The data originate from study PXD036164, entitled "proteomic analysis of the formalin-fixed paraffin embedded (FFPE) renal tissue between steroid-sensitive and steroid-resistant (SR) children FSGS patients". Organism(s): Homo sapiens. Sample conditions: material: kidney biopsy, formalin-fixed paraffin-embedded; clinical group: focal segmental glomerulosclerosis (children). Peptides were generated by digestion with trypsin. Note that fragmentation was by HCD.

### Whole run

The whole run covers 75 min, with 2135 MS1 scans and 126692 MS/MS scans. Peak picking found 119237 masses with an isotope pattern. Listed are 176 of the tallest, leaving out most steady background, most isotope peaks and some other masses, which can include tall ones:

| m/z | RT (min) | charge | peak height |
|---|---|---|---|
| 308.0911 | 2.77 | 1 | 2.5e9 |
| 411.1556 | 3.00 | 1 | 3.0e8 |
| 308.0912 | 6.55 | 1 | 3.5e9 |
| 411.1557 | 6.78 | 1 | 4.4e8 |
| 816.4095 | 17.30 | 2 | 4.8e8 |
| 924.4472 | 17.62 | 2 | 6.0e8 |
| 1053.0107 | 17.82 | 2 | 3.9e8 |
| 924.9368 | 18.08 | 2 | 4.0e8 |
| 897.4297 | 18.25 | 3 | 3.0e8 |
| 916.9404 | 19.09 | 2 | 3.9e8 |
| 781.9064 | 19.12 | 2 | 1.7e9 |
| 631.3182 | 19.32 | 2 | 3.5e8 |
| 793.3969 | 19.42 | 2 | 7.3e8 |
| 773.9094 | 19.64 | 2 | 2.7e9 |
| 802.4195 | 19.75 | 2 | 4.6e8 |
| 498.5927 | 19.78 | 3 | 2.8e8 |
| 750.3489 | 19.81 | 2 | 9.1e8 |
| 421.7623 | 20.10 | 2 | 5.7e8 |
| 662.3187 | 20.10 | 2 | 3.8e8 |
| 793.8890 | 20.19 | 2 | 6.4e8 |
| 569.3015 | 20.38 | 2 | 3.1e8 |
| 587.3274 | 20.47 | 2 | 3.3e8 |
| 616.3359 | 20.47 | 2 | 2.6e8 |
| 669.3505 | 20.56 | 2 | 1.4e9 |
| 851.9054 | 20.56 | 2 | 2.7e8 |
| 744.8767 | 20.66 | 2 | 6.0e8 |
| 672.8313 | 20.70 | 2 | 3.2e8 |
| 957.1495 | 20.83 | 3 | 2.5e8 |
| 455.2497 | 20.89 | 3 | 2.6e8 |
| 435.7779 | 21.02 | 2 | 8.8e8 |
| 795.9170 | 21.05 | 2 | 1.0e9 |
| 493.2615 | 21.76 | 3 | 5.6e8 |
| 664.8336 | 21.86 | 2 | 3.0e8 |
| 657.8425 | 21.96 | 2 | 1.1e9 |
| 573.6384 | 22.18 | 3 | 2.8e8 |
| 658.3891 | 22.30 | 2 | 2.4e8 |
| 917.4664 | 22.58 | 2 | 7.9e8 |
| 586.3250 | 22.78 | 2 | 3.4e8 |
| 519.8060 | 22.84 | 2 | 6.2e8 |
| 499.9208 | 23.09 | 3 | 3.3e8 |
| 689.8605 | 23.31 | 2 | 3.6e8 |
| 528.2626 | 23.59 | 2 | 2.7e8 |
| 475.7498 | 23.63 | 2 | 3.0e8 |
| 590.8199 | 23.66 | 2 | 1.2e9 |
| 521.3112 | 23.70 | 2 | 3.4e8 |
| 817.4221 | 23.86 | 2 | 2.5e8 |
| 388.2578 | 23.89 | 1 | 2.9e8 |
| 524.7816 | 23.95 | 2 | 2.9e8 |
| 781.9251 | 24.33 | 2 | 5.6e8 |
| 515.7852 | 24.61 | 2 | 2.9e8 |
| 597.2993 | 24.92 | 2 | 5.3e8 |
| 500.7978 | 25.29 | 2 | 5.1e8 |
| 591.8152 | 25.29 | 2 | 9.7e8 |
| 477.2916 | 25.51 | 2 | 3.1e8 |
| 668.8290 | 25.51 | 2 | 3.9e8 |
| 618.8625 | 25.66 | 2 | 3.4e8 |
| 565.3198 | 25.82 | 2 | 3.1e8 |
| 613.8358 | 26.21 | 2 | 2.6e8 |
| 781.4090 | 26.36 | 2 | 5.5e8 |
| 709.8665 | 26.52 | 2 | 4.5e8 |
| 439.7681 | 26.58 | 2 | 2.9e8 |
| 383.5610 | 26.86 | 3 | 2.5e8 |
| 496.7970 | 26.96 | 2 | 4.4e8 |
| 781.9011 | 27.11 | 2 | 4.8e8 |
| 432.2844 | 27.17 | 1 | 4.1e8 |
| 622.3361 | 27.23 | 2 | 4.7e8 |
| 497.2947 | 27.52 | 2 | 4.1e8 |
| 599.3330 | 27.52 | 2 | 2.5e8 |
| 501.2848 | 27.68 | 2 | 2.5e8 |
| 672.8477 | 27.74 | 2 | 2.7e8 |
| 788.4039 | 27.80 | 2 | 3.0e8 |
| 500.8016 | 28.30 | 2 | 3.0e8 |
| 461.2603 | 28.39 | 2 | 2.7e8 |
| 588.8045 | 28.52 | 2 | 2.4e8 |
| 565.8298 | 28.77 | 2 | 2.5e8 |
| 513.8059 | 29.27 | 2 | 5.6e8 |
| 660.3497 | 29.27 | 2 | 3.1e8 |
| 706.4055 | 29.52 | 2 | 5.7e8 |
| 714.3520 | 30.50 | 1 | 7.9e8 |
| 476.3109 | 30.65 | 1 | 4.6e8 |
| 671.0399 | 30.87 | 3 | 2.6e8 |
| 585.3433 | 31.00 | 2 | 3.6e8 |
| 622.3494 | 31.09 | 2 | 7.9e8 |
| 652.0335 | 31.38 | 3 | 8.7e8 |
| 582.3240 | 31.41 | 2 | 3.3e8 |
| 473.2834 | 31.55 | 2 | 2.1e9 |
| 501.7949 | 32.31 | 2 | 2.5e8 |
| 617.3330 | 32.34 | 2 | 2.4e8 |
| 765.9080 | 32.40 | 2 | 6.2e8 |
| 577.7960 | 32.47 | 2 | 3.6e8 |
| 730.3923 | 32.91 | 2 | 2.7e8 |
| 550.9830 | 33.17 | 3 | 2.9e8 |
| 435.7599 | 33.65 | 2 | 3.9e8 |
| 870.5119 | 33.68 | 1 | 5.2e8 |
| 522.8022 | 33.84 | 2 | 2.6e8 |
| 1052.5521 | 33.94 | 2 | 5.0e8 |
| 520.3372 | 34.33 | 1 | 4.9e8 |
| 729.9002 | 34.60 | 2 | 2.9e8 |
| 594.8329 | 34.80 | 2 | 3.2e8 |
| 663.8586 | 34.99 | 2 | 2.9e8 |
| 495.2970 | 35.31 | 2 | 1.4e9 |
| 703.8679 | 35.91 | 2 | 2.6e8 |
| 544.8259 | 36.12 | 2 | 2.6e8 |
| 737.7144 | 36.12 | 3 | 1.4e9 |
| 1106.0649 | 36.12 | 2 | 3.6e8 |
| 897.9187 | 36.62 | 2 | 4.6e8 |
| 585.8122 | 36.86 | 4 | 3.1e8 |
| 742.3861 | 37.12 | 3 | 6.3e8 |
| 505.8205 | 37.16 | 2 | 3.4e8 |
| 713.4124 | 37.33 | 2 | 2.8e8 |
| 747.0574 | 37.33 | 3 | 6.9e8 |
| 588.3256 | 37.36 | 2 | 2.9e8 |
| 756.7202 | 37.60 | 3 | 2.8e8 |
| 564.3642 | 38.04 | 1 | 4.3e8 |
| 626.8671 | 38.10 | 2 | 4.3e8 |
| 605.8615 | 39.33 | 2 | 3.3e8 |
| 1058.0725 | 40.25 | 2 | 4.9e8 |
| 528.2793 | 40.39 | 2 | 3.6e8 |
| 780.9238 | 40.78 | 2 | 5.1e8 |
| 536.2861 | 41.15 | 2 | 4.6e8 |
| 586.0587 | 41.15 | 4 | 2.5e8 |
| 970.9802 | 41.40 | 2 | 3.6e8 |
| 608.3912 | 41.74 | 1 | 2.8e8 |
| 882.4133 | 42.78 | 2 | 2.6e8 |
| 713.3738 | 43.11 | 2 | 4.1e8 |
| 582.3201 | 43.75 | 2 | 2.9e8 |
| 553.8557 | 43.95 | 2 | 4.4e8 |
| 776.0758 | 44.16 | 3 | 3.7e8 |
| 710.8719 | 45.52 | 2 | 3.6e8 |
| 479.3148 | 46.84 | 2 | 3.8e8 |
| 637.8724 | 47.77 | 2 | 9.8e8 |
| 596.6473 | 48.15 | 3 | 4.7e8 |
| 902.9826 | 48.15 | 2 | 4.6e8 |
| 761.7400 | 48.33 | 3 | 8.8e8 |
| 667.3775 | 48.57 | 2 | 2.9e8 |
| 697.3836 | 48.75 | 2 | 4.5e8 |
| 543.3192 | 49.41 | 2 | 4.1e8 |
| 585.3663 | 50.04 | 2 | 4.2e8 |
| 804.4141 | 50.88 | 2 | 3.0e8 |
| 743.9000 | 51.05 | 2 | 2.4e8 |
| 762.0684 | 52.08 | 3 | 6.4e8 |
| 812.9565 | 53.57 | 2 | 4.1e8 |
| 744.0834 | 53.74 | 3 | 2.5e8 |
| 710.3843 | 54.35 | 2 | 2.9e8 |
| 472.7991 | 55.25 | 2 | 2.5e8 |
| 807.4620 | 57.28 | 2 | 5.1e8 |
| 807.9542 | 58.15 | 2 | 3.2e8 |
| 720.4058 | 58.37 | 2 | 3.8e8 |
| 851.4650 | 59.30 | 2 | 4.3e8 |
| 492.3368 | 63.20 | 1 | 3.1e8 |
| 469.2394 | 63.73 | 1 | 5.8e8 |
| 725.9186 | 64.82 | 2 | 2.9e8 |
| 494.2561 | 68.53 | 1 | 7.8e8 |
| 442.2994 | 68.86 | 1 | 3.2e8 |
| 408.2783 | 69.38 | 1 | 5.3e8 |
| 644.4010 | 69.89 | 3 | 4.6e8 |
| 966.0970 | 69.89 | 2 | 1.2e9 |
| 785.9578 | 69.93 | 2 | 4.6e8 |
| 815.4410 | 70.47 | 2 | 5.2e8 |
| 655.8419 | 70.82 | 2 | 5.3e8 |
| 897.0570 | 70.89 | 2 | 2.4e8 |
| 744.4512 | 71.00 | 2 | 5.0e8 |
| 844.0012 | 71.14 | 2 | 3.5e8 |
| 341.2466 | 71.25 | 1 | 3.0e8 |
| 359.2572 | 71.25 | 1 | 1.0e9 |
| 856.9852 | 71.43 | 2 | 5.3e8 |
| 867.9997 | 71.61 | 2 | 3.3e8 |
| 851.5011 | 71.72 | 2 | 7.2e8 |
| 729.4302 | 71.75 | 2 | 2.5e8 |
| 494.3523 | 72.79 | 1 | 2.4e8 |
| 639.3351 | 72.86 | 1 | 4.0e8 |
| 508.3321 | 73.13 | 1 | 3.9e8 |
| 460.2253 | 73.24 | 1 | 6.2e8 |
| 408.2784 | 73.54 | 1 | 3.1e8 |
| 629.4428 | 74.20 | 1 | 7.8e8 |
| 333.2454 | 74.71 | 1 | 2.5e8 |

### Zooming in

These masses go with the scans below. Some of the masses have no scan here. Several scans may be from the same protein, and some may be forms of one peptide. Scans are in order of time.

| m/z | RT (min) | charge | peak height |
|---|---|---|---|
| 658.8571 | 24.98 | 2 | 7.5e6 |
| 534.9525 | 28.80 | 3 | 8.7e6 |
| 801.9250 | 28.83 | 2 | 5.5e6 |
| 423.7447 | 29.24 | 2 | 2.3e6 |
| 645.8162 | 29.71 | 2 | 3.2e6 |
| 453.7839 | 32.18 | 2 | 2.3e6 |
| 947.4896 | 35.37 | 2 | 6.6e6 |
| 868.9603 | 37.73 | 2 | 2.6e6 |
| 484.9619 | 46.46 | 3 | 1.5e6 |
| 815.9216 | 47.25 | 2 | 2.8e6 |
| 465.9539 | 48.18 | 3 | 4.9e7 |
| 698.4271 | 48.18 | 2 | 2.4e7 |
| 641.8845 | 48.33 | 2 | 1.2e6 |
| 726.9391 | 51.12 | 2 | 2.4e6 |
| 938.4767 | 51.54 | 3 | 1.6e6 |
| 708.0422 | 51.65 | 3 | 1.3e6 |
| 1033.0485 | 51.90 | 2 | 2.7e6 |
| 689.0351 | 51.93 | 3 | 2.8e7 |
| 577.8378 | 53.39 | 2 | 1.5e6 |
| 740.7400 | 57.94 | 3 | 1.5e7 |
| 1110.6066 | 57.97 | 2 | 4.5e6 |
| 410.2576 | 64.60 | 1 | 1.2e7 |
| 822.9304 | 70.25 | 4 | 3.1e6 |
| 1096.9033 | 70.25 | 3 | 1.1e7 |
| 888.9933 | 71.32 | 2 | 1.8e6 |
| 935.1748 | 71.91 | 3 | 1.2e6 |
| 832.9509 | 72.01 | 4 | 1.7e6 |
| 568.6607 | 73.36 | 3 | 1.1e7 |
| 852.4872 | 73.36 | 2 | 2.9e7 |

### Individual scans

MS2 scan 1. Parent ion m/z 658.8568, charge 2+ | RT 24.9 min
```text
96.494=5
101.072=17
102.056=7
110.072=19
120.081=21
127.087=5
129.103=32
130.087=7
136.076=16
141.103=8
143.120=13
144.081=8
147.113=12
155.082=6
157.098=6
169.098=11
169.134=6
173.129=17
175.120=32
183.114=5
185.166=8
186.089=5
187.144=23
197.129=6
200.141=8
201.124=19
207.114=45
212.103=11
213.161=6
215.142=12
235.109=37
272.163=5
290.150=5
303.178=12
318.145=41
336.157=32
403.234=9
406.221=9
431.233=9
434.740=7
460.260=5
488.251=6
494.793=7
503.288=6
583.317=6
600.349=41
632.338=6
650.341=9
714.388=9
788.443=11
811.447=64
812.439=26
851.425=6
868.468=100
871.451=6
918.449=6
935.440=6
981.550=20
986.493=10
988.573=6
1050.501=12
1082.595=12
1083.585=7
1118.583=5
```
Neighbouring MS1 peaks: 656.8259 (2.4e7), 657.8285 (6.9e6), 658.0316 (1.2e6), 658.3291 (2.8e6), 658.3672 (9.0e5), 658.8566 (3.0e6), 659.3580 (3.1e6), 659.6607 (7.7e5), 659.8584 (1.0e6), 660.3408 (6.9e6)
Likeliest peptide: SFTLGPNPTVQR
Confidence in the match: 0.99
Alternative assignments: -
Protein: Cadherin-16 (CDH16, O75309)
Assignments:
868.47: y8
811.45: y7
207.11: a2
600.35: y5
318.15: b3-H2O
235.11: b2
336.16: b3
175.12: y1
187.14: internal TL-CO
120.08: imm F
981.55: y9
201.12: internal TV
173.13: internal TV-CO
101.07: imm Q
303.18: y2
215.14: internal TL
1082.60: y10
212.10: internal PN
431.23: b4-H2O
650.34: p-NH3(2+)
714.39: y6
406.22: y7(2+)
434.74: y8(2+)
197.13: internal TL-H2O
488.25: b5-H2O
583.32: y5-NH3
155.08: internal GP
503.29: y4
183.11: internal TV-H2O
127.09: internal GP-CO
272.16: internal TLG

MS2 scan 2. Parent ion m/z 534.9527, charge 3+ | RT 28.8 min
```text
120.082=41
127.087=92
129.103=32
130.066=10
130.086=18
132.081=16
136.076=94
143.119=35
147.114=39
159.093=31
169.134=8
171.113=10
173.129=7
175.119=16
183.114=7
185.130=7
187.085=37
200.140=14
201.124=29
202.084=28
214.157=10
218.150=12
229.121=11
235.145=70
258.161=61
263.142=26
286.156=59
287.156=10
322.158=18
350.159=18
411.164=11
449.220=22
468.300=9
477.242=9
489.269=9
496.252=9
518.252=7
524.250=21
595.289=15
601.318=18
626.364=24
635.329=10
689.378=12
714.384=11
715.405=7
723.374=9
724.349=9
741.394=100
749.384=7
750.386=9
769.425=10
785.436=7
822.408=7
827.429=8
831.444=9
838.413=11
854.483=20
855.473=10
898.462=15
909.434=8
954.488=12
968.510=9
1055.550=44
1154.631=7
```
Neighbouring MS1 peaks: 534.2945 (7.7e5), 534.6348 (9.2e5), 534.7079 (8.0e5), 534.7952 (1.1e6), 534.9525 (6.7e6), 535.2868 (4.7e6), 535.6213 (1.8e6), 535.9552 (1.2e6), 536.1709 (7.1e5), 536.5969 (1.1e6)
Likeliest peptide: VWYVSNIDGTHIAK
Confidence in the match: 0.99
Alternative assignments: -
Protein: Glucose-6-phosphate isomerase (GPI, P06744)
Assignments:
741.39: y7
136.08: imm Y
235.15: internal YV-CO
258.16: a2
286.16: b2
1055.55: y10
147.11: y1
129.10: y1-H2O
159.09: imm W
201.12: y2-NH3
202.08: internal SN
263.14: internal YV
626.36: y6
449.22: b3
854.48: y8
130.09: y1-NH3
200.14: y2-H2O
218.15: y2
411.16: internal DGTH
229.12: internal ID
635.33: b5
468.30: y4
968.51: y9
723.37: y7-H2O
185.13: internal IA
1154.63: y11

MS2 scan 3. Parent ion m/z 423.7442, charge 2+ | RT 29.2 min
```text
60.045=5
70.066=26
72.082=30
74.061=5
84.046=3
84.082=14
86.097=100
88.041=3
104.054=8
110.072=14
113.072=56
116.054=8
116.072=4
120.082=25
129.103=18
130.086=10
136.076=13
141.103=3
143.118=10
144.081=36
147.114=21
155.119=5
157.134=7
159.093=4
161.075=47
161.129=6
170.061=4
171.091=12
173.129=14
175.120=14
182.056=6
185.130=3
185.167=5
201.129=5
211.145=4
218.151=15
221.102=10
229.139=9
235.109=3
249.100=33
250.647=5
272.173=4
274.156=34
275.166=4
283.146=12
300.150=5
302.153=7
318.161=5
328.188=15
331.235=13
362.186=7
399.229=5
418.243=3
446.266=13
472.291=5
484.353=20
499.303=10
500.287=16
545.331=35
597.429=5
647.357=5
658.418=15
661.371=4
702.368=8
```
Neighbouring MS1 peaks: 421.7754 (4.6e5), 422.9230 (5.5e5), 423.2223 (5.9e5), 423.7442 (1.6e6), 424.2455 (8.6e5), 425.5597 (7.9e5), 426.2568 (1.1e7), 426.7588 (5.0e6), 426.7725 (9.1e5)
Likeliest peptide: (cam)-MLVDLAK
Confidence in the match: 0.85
Alternative assignments: M(cam)LVDLAK (0.05)
The fragments leave the site open.
Protein: Glucose-6-phosphate isomerase (GPI, P06744)
Assignments (best match):
86.10: imm L/I
161.08: a1
545.33: y5
274.16: a2
72.08: imm V
147.11: y1
129.10: y1-H2O
328.19: internal LVD
658.42: y6
218.15: y2
84.08: imm K-NH3
446.27: y4
331.24: y3
130.09: y1-NH3
104.05: imm M
302.15: b2
88.04: imm D

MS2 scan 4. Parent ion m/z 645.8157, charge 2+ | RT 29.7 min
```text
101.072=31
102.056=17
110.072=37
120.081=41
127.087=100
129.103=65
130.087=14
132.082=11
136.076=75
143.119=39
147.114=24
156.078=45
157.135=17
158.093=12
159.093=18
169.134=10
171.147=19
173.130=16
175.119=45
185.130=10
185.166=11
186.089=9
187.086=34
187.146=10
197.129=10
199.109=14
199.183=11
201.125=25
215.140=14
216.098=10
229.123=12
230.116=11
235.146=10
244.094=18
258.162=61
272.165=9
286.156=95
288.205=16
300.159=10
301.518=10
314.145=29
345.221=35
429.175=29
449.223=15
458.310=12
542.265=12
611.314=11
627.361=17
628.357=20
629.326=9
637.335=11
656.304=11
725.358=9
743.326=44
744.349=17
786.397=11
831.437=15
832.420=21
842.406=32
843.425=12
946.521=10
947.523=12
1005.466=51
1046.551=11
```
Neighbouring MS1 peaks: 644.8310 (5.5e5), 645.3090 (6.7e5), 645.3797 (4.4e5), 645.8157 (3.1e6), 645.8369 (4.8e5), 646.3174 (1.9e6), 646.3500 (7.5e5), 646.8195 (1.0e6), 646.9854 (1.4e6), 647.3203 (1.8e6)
Against scan 2, this peptide measures about 312.22 Da lighter. Shared peaks include scan 2's b2 and b3. Shifted by that mass: that scan's y4 to 156.08 (y1 here), y6 to 314.15 (y3 here), y7 to 429.18 (y4 here), y8 to 542.27 (y5 here), y9 to 656.30 (y6 here).
Likeliest peptide: VWYVSNIDGTH
Confidence in the match: 0.99
Alternative assignments: -
Protein: Glucose-6-phosphate isomerase (GPI, P06744)
Assignments:
286.16: b2
136.08: imm Y
258.16: a2
1005.47: y9
156.08: y1
743.33: y7
110.07: imm H
842.41: y8
429.18: y4
314.15: y3
159.09: imm W
449.22: b3
542.27: y5
656.30: y6

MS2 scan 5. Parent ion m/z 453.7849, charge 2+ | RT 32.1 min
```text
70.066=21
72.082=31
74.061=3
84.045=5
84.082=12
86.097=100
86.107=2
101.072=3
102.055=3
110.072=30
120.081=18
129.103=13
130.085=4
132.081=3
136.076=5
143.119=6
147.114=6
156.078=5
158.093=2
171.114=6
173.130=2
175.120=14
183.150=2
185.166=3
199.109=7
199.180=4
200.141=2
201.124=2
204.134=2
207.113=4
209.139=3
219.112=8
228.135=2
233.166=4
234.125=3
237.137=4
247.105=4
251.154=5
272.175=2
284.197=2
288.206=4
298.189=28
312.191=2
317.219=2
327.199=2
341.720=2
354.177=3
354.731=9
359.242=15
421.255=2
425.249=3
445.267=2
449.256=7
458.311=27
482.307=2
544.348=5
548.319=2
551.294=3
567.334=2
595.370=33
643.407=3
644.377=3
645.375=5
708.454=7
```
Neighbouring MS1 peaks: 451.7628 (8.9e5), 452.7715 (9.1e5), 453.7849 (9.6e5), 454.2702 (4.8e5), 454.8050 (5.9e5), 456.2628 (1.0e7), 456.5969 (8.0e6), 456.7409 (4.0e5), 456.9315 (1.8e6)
Likeliest peptide: (fo)-AVLHVALR
Confidence in the match: 0.85
Alternative assignments: -
Protein: Glucose-6-phosphate isomerase (GPI, P06744)
Assignments:
86.10: imm L/I
595.37: y5
72.08: imm V
110.07: imm H
298.19: y5(2+)
458.31: y4
359.24: y3
175.12: y1
354.73: y6(2+)
199.11: b2
708.45: y6
449.26: b4
171.11: a2
288.21: y2
237.14: internal HV
209.14: internal HV-CO
421.26: a4
445.27: p-NH3(2+)
284.20: a3
158.09: y1-NH3
312.19: b3
548.32: b5

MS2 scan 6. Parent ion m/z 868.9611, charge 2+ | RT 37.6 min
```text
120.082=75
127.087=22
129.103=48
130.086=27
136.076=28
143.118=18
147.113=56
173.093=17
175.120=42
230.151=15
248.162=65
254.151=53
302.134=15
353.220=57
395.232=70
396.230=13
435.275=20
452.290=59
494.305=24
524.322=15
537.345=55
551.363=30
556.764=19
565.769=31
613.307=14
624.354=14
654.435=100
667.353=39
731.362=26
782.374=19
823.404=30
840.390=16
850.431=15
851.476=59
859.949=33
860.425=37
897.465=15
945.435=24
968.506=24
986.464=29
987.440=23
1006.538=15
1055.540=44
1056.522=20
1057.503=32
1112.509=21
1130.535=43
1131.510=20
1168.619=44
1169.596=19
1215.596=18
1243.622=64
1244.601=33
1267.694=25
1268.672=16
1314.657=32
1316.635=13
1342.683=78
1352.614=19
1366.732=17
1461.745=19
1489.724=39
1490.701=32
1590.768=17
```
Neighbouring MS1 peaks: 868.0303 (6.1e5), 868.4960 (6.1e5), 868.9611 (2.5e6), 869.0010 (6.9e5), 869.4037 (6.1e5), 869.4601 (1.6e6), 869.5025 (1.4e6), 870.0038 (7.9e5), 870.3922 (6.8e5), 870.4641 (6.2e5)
Likeliest peptide: (fo)-VFEGNRPTNSIVFTK
Confidence in the match: 0.80
Alternative assignments: -
Protein: Glucose-6-phosphate isomerase (GPI, P06744), if the peptide is right
Assignments:
1342.68: b12
120.08: imm F
395.23: y3
248.16: y2
1243.62: b11
147.11: y1
129.10: y1-H2O
1130.54: b10
667.35: y12(2+)
1489.72: b13
860.43: p-NH3(2+)
859.95: p-H2O(2+)
565.77: b10(2+)
130.09: y1-NH3
731.36: b6
494.31: y4
1112.51: b10-H2O
556.76: b10-H2O(2+)
1590.77: b14
1006.54: y9
230.15: y2-H2O
613.31: b11-H2O(2+)

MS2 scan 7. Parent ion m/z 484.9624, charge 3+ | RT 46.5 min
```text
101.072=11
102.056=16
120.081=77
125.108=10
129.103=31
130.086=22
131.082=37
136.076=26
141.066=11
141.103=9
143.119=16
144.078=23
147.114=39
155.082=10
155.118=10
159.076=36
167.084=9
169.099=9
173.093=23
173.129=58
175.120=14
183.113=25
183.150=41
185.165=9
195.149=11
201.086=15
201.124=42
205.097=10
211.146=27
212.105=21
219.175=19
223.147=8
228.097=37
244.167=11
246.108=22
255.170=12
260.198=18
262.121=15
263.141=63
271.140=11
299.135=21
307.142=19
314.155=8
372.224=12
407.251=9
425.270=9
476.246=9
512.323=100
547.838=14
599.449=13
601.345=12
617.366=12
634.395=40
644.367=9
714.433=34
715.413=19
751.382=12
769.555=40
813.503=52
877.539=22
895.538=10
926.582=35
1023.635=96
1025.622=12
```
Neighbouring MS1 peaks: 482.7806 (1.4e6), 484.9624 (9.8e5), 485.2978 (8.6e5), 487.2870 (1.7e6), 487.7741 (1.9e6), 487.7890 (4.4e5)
Likeliest peptide: LSASAPLVIH(cam)FLK
Confidence in the match: 0.75
Alternative assignments: -
Protein: Cadherin-16 (CDH16, O75309), if the peptide is right
Assignments:
512.32: y8(2+)
1023.64: y8
120.08: imm F
173.13: a2
813.50: y6
201.12: b2
183.15: internal PL-CO
147.11: y1
131.08: internal SA-CO
228.10: internal SAS-H2O
159.08: internal SA
926.58: y7
714.43: y5
129.10: y1-H2O
211.15: internal PL
183.11: b2-H2O
246.11: internal SAS
130.09: y1-NH3
260.20: y2
547.84: y9(2+)
601.35: y4
244.17: a3
141.07: internal SA-H2O
407.25: y6(2+)
169.10: internal AP
141.10: internal AP-CO

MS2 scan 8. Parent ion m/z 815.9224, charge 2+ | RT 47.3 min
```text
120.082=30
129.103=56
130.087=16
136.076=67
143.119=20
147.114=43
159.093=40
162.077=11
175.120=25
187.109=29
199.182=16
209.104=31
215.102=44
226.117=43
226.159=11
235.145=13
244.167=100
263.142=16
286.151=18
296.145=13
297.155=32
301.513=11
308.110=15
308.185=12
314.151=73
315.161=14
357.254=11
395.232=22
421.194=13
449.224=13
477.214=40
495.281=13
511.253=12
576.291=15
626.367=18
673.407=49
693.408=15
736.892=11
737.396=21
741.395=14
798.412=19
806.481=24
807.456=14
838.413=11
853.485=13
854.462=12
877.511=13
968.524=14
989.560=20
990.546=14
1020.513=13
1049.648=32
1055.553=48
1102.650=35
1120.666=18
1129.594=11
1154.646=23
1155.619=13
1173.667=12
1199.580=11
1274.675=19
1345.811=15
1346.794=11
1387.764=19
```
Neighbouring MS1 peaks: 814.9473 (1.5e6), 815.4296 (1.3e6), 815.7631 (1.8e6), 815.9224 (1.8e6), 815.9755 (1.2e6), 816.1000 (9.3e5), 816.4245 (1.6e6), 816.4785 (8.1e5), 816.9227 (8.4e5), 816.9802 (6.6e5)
Against scan 2, this peptide measures about 27.99 Da heavier. The peaks in common include that scan's y1, y6, y7, y9 and y10. Shifted by that mass: that scan's b2 to 314.15, b3 to 477.21.
Likeliest peptide: (fo)-VWYVSNIDGTHIAK
Confidence in the match: 0.85
Alternative assignments: -
Protein: Glucose-6-phosphate isomerase (GPI, P06744)
Assignments:
314.15: b2
136.08: imm Y
129.10: y1-H2O
1055.55: y10
147.11: y1
477.21: b3
159.09: imm W
626.37: y6
286.15: a2
130.09: y1-NH3
576.29: b4
968.52: y9
741.40: y7
296.15: b2-H2O
449.22: a3
854.46: y8

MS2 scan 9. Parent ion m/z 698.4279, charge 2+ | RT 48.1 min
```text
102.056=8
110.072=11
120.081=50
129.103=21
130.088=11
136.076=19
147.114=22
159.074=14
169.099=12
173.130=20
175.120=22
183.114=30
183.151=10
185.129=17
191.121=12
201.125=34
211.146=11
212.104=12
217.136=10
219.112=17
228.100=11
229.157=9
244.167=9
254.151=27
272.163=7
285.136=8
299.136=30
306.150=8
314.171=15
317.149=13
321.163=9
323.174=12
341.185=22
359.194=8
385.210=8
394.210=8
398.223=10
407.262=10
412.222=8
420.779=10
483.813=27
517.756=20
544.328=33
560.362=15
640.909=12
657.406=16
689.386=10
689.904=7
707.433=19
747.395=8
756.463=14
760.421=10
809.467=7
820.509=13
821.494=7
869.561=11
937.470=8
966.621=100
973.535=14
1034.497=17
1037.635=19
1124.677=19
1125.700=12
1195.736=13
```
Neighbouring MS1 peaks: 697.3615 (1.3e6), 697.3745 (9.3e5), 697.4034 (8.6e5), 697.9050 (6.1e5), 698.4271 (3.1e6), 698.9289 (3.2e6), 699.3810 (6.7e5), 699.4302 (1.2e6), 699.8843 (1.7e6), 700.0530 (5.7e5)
Likeliest peptide: LSASAPLVIHFLK
Confidence in the match: 0.99
Alternative assignments: -
Protein: Cadherin-16 (CDH16, O75309)
Assignments:
966.62: y8
120.08: imm F
201.13: b2
544.33: y4
183.11: b2-H2O
483.81: y8(2+)
254.15: b3-H2O
147.11: y1
341.19: b4-H2O
129.10: y1-H2O
173.13: a2
1037.64: y9
1124.68: y10
657.41: y5
560.36: internal PLVIH
756.46: y6
1195.74: y11
317.15: internal SASA
169.10: internal AP
110.07: imm H
211.15: internal PL
869.56: y7
130.09: y1-NH3
183.15: internal PL-CO
407.26: y3
398.22: internal IHF
244.17: a3
359.19: b4
412.22: b5-H2O
285.14: internal HF
272.16: b3
689.90: p-NH3(2+)

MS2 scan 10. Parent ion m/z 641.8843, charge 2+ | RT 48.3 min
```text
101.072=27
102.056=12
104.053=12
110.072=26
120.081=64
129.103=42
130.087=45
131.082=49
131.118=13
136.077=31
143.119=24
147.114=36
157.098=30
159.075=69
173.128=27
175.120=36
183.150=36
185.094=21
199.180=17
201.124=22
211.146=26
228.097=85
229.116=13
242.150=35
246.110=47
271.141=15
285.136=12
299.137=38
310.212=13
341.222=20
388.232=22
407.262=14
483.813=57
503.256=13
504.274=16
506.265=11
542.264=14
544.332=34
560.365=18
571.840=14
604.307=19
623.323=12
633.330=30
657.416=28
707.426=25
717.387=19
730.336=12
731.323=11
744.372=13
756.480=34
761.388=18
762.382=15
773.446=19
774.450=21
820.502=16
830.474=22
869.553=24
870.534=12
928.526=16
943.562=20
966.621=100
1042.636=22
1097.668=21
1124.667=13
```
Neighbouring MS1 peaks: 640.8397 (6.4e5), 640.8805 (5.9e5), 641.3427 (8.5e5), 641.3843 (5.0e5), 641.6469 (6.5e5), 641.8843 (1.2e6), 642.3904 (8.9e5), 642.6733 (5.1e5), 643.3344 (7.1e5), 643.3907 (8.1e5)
Compared with scan 9, this peptide measures about 113.09 Da lighter. The peaks in common include scan 9's y3, y4, y5, y6, y7, y8, y8(2+) and y10. Shifted by that mass: that scan's b3 to 159.08 (b2 here), b4 to 246.11 (b3 here).
Likeliest peptide: SASAPLVIHFLK
Confidence in the match: 0.99
Alternative assignments: -
Protein: Cadherin-16 (CDH16, O75309)
Assignments:
966.62: y8
228.10: b3-H2O
159.08: b2
120.08: imm F
483.81: y8(2+)
131.08: a2
246.11: b3
130.09: y1-NH3
129.10: y1-H2O
299.14: b4-H2O
147.11: y1
183.15: internal PL-CO
544.33: y4
756.48: y6
657.42: y5
211.15: internal PL
110.07: imm H
707.43: internal PLVIHF
869.55: y7
407.26: y3
310.21: internal PLV
1124.67: y10
285.14: internal HF

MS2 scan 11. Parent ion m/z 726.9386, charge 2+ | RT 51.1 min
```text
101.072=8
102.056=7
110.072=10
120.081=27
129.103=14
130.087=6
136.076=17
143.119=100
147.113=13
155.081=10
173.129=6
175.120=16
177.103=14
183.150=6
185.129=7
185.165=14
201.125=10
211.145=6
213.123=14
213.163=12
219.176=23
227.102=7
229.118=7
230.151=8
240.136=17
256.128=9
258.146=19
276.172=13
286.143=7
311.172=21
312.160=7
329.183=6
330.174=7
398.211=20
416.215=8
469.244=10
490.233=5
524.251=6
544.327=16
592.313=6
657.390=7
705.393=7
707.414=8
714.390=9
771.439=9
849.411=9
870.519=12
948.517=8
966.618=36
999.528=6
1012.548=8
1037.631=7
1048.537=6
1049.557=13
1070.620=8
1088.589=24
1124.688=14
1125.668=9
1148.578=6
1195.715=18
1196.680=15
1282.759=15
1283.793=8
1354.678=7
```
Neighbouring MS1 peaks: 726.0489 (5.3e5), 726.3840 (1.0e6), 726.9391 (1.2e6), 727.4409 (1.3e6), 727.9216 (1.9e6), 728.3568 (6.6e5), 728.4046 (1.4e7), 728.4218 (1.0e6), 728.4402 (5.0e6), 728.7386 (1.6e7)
Compared with scan 9, the neutral mass is about 57.02 Da heavier. Recurring here: scan 9's y1, y4, y8, y10 and y11. Moved by the same mass: scan 9's b2 to 258.15, b3 to 329.18, b4 to 416.22.
Likeliest peptide: (cam)-LSASAPLVIHFLK
Confidence in the match: 0.80
Alternative assignments: -
Protein: Cadherin-16 (CDH16, O75309), if the peptide is right
Assignments:
143.12: a1
966.62: y8
120.08: imm F
311.17: b3-H2O
258.15: b2
1195.72: y11
240.14: b2-H2O
544.33: y4
1282.76: y12
129.10: y1-H2O
1124.69: y10
185.17: internal LV-CO
147.11: y1
213.16: internal LV
110.07: imm H
469.24: b5-H2O
256.13: internal SAP
230.15: a2
416.22: b4
130.09: y1-NH3
183.15: internal PL-CO
211.15: internal PL
329.18: b3

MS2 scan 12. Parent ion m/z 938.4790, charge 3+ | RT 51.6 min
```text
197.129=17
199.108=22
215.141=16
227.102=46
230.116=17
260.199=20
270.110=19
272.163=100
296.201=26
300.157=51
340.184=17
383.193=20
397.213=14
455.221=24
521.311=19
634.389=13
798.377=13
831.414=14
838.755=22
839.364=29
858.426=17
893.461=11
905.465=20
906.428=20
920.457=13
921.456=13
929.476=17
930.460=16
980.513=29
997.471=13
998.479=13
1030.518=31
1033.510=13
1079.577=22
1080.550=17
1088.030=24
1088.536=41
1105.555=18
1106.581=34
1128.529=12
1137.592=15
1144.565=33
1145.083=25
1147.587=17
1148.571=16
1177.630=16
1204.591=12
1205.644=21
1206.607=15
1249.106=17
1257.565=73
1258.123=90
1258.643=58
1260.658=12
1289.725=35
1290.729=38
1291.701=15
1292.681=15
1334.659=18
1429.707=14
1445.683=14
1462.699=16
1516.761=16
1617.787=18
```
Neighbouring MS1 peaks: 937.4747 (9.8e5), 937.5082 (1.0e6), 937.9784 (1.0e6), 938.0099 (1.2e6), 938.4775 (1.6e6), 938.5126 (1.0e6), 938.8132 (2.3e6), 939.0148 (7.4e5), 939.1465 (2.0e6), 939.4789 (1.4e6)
Likeliest peptide: (cam)-IEPELDGSAQVTSHDASTNGLINFIK
Confidence in the match: 0.30
Alternative assignments: IE(cam)PELDGSAQVTSHDASTNGLINFIK (0.05)
The fragments leave the site open.
Protein: Glucose-6-phosphate isomerase (GPI, P06744), if the peptide is right
Assignments (best match):
272.16: a2
300.16: b2
1088.54: y21(2+) 13C
1144.57: y22(2+)
1030.52: y20(2+)
1088.03: y21(2+)
838.76: y24(3+)
260.20: y2
521.31: y4
1249.11: y24-NH3(2+)
340.18: internal PEL
1516.76: y14
1292.68: y12
397.21: b3
634.39: y5

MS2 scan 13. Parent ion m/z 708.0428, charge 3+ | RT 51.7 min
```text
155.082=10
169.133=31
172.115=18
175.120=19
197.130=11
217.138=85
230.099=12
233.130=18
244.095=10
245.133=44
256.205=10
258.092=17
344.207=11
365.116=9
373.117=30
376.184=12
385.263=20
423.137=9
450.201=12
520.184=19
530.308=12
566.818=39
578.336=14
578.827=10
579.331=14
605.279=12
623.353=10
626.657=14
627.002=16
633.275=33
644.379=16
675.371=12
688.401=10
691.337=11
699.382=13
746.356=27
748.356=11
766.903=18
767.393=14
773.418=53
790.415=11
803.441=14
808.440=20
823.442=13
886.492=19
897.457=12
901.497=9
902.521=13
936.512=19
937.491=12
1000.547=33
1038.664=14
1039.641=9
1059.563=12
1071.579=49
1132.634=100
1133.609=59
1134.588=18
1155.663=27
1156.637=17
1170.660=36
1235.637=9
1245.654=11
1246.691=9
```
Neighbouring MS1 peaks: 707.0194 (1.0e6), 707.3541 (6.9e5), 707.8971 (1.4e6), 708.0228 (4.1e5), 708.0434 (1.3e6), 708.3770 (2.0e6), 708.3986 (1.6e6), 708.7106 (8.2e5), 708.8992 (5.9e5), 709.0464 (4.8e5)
Likeliest peptide: MIPC(cam)DFLIPVQTQH(cam)PIR
Confidence in the match: 0.90
Alternative assignments: -
Protein: Glucose-6-phosphate isomerase (GPI, P06744)
Assignments:
1132.63: y9
217.14: a2
245.13: b2
566.82: y9(2+)
633.28: internal PC(cam)DFL
373.12: internal PC(cam)D
746.36: internal PC(cam)DFLI
385.26: y3
808.44: y6
175.12: y1
936.51: y7
579.33: y4
623.35: y10(2+)
423.14: internal C(cam)DF

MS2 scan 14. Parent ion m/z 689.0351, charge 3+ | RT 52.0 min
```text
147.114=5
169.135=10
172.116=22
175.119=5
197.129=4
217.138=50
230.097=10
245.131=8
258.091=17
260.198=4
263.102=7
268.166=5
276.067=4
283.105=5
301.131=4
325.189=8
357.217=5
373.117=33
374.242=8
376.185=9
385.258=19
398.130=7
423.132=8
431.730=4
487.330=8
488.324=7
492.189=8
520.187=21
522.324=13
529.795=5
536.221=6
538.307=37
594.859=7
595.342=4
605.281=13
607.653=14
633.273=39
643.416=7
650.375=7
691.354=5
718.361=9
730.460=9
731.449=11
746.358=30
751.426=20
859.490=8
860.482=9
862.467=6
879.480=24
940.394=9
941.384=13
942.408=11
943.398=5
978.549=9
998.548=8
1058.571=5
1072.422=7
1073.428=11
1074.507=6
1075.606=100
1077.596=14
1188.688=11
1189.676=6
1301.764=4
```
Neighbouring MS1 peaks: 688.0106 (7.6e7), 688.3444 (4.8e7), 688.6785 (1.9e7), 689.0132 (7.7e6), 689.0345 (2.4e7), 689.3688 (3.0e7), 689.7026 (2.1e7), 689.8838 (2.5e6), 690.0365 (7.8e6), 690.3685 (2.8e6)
Relative to scan 13, the neutral mass is about 57.02 Da lighter. Recurring here: that scan's b2, y1 and y3. Shifted by that mass, divided by the ion's charge: scan 13's y6 to 751.43, y7 to 879.48, y9 to 1075.61, y9(2+) to 538.31.
Likeliest peptide: MIPC(cam)DFLIPVQTQHPIR
Confidence in the match: 0.99
Alternative assignments: -
Protein: Glucose-6-phosphate isomerase (GPI, P06744)
Assignments:
1075.61: y9
217.14: a2
633.27: internal PC(cam)DFL
538.31: y9(2+)
373.12: internal PC(cam)D
746.36: internal PC(cam)DFLI
879.48: y7
520.19: internal PC(cam)DF
751.43: y6
385.26: y3
258.09: internal PC(cam)
607.65: y15(3+)
522.32: y4
1188.69: y10
230.10: internal PC(cam)-CO
169.14: internal PV-CO
978.55: y8
376.19: internal DFL
423.13: internal C(cam)DF
245.13: b2
374.24: internal FLI
325.19: internal PVQ
263.10: internal DF
650.38: y5
862.47: y14(2+)
536.22: internal C(cam)DFL
1058.57: y9-NH3
529.80: y9-NH3(2+)
175.12: y1
691.35: internal PVQTQH
197.13: internal PV
1301.76: y11
431.73: y7-NH3(2+)
276.07: internal C(cam)D

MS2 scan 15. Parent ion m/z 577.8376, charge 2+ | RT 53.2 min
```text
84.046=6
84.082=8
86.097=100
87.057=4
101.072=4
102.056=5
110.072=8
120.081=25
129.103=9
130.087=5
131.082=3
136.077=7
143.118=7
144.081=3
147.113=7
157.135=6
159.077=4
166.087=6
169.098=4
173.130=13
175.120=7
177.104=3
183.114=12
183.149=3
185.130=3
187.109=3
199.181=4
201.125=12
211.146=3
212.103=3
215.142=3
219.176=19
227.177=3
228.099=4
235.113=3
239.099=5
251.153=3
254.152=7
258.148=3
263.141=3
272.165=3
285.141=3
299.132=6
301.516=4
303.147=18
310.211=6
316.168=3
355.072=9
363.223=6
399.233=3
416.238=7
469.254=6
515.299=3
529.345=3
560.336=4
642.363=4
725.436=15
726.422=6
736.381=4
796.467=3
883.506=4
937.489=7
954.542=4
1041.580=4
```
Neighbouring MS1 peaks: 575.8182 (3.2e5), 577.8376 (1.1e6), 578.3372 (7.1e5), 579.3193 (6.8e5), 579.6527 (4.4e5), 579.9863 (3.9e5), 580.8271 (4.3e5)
Compared with scan 9, this peptide measures about 241.18 Da lighter. Shared peaks include that scan's b2 and b3. Shifted by that mass, divided by the ion's charge: that scan's y3 to 166.09 (y1 here), y4 to 303.15 (y2 here), y8 to 725.44 (y6 here), y8(2+) to 363.22 (y6(2+) here), y9 to 796.47 (y7 here).
Likeliest peptide: LSASAPLVIHF
Confidence in the match: 0.99
Alternative assignments: -
Protein: Cadherin-16 (CDH16, O75309)
Assignments:
86.10: imm L/I
120.08: imm F
303.15: y2
725.44: y6
173.13: a2
183.11: b2-H2O
201.13: b2
110.07: imm H
254.15: b3-H2O
363.22: y6(2+)
310.21: internal PLV
166.09: y1
159.08: internal SA
169.10: internal AP
954.54: y9
883.51: y8
1041.58: y10
211.15: internal PL
796.47: y7
183.15: internal PL-CO
131.08: internal SA-CO
251.15: internal IH
272.17: b3
515.30: y4

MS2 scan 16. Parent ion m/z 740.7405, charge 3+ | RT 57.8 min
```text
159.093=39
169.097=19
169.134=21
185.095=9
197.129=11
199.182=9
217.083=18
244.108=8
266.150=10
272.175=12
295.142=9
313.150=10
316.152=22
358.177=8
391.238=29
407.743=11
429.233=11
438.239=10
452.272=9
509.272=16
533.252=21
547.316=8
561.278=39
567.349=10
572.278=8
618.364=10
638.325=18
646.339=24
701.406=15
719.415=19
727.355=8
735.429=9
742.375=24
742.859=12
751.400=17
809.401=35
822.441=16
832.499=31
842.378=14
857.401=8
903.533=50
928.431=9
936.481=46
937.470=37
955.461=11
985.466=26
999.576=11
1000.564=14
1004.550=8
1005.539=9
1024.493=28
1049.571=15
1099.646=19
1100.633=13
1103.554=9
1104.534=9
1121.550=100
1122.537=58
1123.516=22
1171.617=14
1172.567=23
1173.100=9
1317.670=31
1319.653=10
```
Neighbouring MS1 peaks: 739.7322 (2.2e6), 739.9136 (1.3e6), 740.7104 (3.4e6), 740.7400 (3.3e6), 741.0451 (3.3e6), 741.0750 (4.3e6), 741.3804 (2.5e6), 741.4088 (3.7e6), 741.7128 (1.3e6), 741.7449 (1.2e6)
Likeliest peptide: APPAPALTLAPVPSQYLC(cam)TPR
Confidence in the match: 0.99
Alternative assignments: -
Protein: Cadherin-16 (CDH16, O75309)
Assignments:
1121.55: y9
903.53: b10
561.28: y9(2+)
937.47: y7
809.40: y6
832.50: b9
1317.67: y11
1024.49: y8
646.34: y5
533.25: y4
169.13: internal PV-CO
719.42: b8
1099.65: b12
169.10: b2
751.40: y13(2+)
509.27: internal PVPSQ
701.41: b8-H2O
272.18: y2
197.13: internal PV
313.15: internal PSQ
567.35: internal PALTLA
266.15: b3
618.36: b7
295.14: internal PSQ-H2O
185.10: internal PS

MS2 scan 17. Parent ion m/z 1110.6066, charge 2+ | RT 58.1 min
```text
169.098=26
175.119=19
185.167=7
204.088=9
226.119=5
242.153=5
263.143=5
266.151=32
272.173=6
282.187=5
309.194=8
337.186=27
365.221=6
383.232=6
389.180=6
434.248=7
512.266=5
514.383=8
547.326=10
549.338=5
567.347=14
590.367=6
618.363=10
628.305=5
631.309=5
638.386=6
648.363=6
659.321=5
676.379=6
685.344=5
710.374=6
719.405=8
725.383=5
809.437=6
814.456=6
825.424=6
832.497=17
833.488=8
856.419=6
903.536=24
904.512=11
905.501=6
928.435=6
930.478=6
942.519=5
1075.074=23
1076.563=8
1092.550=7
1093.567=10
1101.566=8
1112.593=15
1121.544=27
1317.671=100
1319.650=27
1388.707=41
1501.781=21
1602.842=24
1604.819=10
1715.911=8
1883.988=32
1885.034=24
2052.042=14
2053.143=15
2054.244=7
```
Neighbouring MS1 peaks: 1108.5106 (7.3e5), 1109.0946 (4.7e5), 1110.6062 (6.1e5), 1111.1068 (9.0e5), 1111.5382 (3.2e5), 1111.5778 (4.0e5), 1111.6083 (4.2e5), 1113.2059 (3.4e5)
Same neutral mass as scan 16, at another charge and at about the same time. Recurring here: scan 16's b3, b7, b8, b9, b10, y2, y9 and y11.
Likeliest peptide: APPAPALTLAPVPSQYLC(cam)TPR
Confidence in the match: 0.99
Alternative assignments: -
Protein: Cadherin-16 (CDH16, O75309)
Assignments:
1317.67: y11
1388.71: y12
1883.99: y17
266.15: b3
337.19: b4
1121.54: y9
169.10: b2
1602.84: y14
903.54: b10
1075.07: y20(2+)
1501.78: y13
175.12: y1
832.50: b9
618.36: b7
547.33: internal PPAPAL
309.19: a4
719.41: b8
1715.91: y15
434.25: b5
365.22: internal APVP
383.23: internal PALT
590.37: a7
272.17: y2
942.52: y17(2+)

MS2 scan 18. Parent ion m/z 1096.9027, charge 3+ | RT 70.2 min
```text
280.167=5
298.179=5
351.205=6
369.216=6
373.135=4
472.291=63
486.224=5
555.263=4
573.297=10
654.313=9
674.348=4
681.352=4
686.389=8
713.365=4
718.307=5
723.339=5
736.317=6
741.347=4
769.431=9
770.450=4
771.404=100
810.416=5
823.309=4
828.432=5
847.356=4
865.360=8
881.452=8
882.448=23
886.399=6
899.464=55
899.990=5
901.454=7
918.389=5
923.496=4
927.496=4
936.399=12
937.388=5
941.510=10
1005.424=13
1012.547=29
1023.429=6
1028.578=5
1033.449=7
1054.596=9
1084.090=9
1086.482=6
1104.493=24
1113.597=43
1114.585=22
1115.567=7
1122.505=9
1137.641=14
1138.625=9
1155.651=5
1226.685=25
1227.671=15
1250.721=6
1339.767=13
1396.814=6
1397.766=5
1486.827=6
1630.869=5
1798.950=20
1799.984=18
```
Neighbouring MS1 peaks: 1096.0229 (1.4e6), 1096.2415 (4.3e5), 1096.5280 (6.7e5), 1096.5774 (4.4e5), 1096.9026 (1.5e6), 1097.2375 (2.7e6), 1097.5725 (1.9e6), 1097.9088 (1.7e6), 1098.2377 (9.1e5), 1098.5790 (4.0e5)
Likeliest peptide: LDQESYEASVPISAPAGSFLLTIQPSDPISR
Confidence in the match: 0.99
Alternative assignments: -
Protein: Cadherin-16 (CDH16, O75309)
Assignments:
771.40: y7
472.29: y4
899.46: y8
1113.60: y10
1012.55: y9
1226.69: y11
1104.49: b10-H2O
882.45: y8-NH3
1005.42: b9-H2O
1339.77: y12
936.40: b8
1122.51: b10
1084.09: y21(2+)
881.45: y8-H2O
865.36: b7
736.32: b6
1023.43: b9
369.22: internal PISA
1486.83: y13
1630.87: y15
486.22: b4
918.39: b8-H2O
280.17: internal PIS-H2O
899.99: y17(2+)
298.18: internal PIS
718.31: b6-H2O
847.36: b7-H2O
674.35: y6
373.14: internal DQE

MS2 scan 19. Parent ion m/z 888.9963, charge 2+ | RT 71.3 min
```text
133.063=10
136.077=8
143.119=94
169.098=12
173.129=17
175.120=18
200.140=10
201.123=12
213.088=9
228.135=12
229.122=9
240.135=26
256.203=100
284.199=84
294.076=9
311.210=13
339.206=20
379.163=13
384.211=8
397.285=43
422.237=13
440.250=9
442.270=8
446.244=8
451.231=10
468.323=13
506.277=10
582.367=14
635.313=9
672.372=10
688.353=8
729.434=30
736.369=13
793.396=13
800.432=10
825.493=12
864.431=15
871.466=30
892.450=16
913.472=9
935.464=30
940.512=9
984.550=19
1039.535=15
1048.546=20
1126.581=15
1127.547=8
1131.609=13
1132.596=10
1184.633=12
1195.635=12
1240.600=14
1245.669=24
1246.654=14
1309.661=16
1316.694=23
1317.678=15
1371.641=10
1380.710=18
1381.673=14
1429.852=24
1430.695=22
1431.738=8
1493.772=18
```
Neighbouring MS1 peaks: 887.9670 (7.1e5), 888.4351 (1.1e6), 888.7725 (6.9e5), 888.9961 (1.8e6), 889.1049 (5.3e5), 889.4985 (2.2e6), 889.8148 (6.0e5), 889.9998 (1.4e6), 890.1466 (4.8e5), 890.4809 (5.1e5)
Likeliest peptide: (cam)-ILLANFLAQTEALM(ox)R
Confidence in the match: 0.75
Alternative assignments: -
Protein: Glucose-6-phosphate isomerase (GPI, P06744), if the peptide is right
Assignments:
256.20: a2
143.12: a1
284.20: b2
397.29: b3
871.47: y8-CH4SO
935.46: y8
729.43: b6
1245.67: y11-CH4SO
1048.55: y9
984.55: y9-CH4SO
1493.77: y13
175.12: y1
1380.71: y12
1309.66: y11
864.43: y7
582.37: b5
736.37: y6
468.32: b4
825.49: b7-NH3
1195.64: y10
800.43: y7-CH4SO
672.37: y6-CH4SO
506.28: y4
635.31: y5
446.24: internal LANF

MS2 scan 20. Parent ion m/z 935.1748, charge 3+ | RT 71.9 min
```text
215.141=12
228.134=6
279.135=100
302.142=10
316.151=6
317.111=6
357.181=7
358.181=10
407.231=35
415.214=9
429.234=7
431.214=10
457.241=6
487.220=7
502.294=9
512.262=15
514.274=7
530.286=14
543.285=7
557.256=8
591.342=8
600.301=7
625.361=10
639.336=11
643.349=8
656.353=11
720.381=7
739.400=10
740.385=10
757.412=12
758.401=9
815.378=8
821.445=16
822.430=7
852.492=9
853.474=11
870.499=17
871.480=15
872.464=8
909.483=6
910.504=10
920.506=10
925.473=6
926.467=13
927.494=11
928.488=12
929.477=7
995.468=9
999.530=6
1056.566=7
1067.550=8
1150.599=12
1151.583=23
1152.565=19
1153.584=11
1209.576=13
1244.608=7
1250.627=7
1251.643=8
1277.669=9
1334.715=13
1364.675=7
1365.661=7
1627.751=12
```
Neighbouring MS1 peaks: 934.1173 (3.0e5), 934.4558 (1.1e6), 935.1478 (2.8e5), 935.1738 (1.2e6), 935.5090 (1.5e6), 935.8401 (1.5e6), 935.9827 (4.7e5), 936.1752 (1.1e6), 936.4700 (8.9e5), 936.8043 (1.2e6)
Likeliest peptide: TITDVINIGIGGSDLGPLM(ox)VTEALKPY
Confidence in the match: 0.98
Alternative assignments: -
Protein: Glucose-6-phosphate isomerase (GPI, P06744)
Assignments:
279.14: y2
407.23: y3
870.50: b8
821.45: y7
530.29: b5
1334.72: y12
215.14: b2
757.41: b7
853.47: b8-NH3
639.34: y11(2+)
910.50: b9-NH3
740.39: b7-NH3
920.51: y8
431.21: b4
625.36: b6-H2O
739.40: b7-H2O
358.18: internal PLM(ox)
1277.67: y11
852.49: b8-H2O
1067.55: y9
591.34: y5
429.23: internal ITDV
929.48: p-NH3(3+)
228.13: internal IN
316.15: internal TDV
317.11: internal GGSD

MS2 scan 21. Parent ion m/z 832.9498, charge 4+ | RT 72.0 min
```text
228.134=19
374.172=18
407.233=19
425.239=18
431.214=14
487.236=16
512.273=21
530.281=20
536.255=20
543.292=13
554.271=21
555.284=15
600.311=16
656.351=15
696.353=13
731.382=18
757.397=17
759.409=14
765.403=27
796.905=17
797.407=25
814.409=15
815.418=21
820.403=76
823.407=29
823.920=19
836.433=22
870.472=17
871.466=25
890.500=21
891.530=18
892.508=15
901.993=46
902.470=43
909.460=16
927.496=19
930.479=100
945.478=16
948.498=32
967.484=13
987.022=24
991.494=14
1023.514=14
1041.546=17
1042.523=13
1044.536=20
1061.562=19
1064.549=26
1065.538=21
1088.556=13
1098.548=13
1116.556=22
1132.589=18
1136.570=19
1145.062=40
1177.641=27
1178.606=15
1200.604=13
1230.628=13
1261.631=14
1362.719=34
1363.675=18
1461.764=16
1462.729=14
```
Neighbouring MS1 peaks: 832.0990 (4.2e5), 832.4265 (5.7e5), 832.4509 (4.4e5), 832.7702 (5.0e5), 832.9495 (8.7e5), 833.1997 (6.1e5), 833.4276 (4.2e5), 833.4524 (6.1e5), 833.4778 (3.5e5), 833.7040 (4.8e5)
Against scan 20, the neutral mass is about 525.27 Da heavier. The peaks in common include that scan's b4, b5 and b7.
Likeliest peptide: TITDVINIGIGGSDLGPLMVTEALKPYSSGGPR
Confidence in the match: 0.99
Alternative assignments: -
Protein: Glucose-6-phosphate isomerase (GPI, P06744)
Assignments:
930.48: y18(2+)
820.40: y8
901.99: y17(2+)
1145.06: y23(2+)
1362.72: y13
948.50: y9
797.41: y15(2+) 13C
987.02: y19(2+)
1116.56: y22(2+)
512.27: b5-H2O
1044.54: y20(2+)
530.28: b5
228.13: internal IN
1061.56: y10
1136.57: y23-NH3(2+)
927.50: b9
1132.59: y11
731.38: y14(2+)
870.47: b8
796.91: y15(2+)
757.40: b7
1461.76: y14
431.21: b4
1261.63: y12

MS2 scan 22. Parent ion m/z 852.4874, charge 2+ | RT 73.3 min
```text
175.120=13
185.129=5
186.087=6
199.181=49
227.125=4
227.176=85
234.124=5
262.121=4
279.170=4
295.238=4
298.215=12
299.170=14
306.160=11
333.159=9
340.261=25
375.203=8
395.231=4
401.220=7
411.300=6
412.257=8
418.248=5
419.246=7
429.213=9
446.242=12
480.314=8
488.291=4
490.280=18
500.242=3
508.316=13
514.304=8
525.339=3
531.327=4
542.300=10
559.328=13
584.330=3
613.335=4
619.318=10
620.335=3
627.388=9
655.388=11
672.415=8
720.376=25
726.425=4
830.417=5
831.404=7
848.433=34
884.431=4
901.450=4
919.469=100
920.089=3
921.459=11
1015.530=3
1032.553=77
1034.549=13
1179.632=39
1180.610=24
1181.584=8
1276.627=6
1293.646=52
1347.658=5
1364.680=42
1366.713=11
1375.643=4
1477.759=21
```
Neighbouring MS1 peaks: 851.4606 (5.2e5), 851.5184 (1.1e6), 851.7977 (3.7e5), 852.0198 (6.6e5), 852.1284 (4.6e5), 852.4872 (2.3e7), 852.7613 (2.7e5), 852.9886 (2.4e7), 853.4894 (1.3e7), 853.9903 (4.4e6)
Likeliest peptide: ILLANFLAQTEALMR
Confidence in the match: 0.99
Alternative assignments: -
Protein: Glucose-6-phosphate isomerase (GPI, P06744)
Assignments:
919.47: y8
227.18: b2
1032.55: y9
1293.65: y11
199.18: a2
1364.68: y12
1179.63: y10
848.43: y7
720.38: y6
340.26: b3
1477.76: y13
490.28: y4
299.17: internal LAN
175.12: y1
508.32: b5-NH3
446.24: internal LANF
298.22: internal LLA
655.39: b6-NH3
306.16: y2
619.32: y5
333.16: internal ANF
672.42: b6
412.26: internal LLAN
375.20: internal NFL
419.25: y3
831.40: y7-NH3
186.09: internal AN
411.30: b4
1276.63: y11-NH3
185.13: internal LA
1347.66: y12-NH3
234.12: internal NF-CO
830.42: y7-H2O
262.12: internal NF
901.45: y8-H2O
525.34: b5
1015.53: y9-NH3

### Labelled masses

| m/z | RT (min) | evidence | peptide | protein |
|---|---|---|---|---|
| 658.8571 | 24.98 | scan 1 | SFTLGPNPTVQR | CDH16 |
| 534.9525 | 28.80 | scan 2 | VWYVSNIDGTHIAK | GPI |
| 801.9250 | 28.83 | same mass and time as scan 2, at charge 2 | VWYVSNIDGTHIAK | GPI |
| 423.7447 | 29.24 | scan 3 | (cam)-MLVDLAK (site uncertain) | GPI |
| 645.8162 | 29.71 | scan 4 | VWYVSNIDGTH | GPI |
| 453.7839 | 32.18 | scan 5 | (fo)-AVLHVALR | GPI |
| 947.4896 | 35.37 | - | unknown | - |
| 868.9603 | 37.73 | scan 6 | (fo)-VFEGNRPTNSIVFTK (uncertain) | GPI, if the peptide is right |
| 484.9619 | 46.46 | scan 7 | LSASAPLVIH(cam)FLK (uncertain) | CDH16, if the peptide is right |
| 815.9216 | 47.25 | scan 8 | (fo)-VWYVSNIDGTHIAK | GPI |
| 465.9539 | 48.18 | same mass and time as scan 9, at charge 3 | LSASAPLVIHFLK | CDH16 |
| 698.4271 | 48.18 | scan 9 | LSASAPLVIHFLK | CDH16 |
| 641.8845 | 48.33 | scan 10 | SASAPLVIHFLK | CDH16 |
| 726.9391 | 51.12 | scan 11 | (cam)-LSASAPLVIHFLK (uncertain) | CDH16, if the peptide is right |
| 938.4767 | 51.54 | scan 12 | (cam)-IEPELDGSAQVTSHDASTNGLINFIK (only a guess) | GPI, if the peptide is right |
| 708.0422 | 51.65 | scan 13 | MIPC(cam)DFLIPVQTQH(cam)PIR | GPI |
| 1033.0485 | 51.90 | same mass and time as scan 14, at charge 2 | MIPC(cam)DFLIPVQTQHPIR | GPI |
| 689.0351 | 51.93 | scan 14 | MIPC(cam)DFLIPVQTQHPIR | GPI |
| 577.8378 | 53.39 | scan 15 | LSASAPLVIHF | CDH16 |
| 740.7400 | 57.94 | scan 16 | APPAPALTLAPVPSQYLC(cam)TPR | CDH16 |
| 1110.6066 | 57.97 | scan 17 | APPAPALTLAPVPSQYLC(cam)TPR | CDH16 |
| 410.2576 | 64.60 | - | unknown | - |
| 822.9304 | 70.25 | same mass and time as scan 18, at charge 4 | LDQESYEASVPISAPAGSFLLTIQPSDPISR | CDH16 |
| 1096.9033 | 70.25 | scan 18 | LDQESYEASVPISAPAGSFLLTIQPSDPISR | CDH16 |
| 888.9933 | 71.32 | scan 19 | (cam)-ILLANFLAQTEALM(ox)R (uncertain) | GPI, if the peptide is right |
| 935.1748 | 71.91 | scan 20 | TITDVINIGIGGSDLGPLM(ox)VTEALKPY | GPI |
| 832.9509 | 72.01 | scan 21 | TITDVINIGIGGSDLGPLMVTEALKPYSSGGPR | GPI |
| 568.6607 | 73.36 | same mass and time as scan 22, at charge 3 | ILLANFLAQTEALMR | GPI |
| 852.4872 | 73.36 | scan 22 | ILLANFLAQTEALMR | GPI |

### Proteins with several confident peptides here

- Scans 1, 9, 10, 15, 16, 17 and 18: 6 peptides of Cadherin-16 (CDH16, O75309). These scans cover residues 564-594, 646-679 and 703-714 of its 829 residues. Scans 7 and 11 may belong here too.
- Scans 2, 3, 4, 5, 8, 13, 14, 20, 21 and 22: 8 peptides of Glucose-6-phosphate isomerase (GPI, P06744). These scans cover residues 67-73, 97-104, 148-194, 401-417 and 424-438 of its 558 residues. Scans 6, 12 and 19 may belong here too.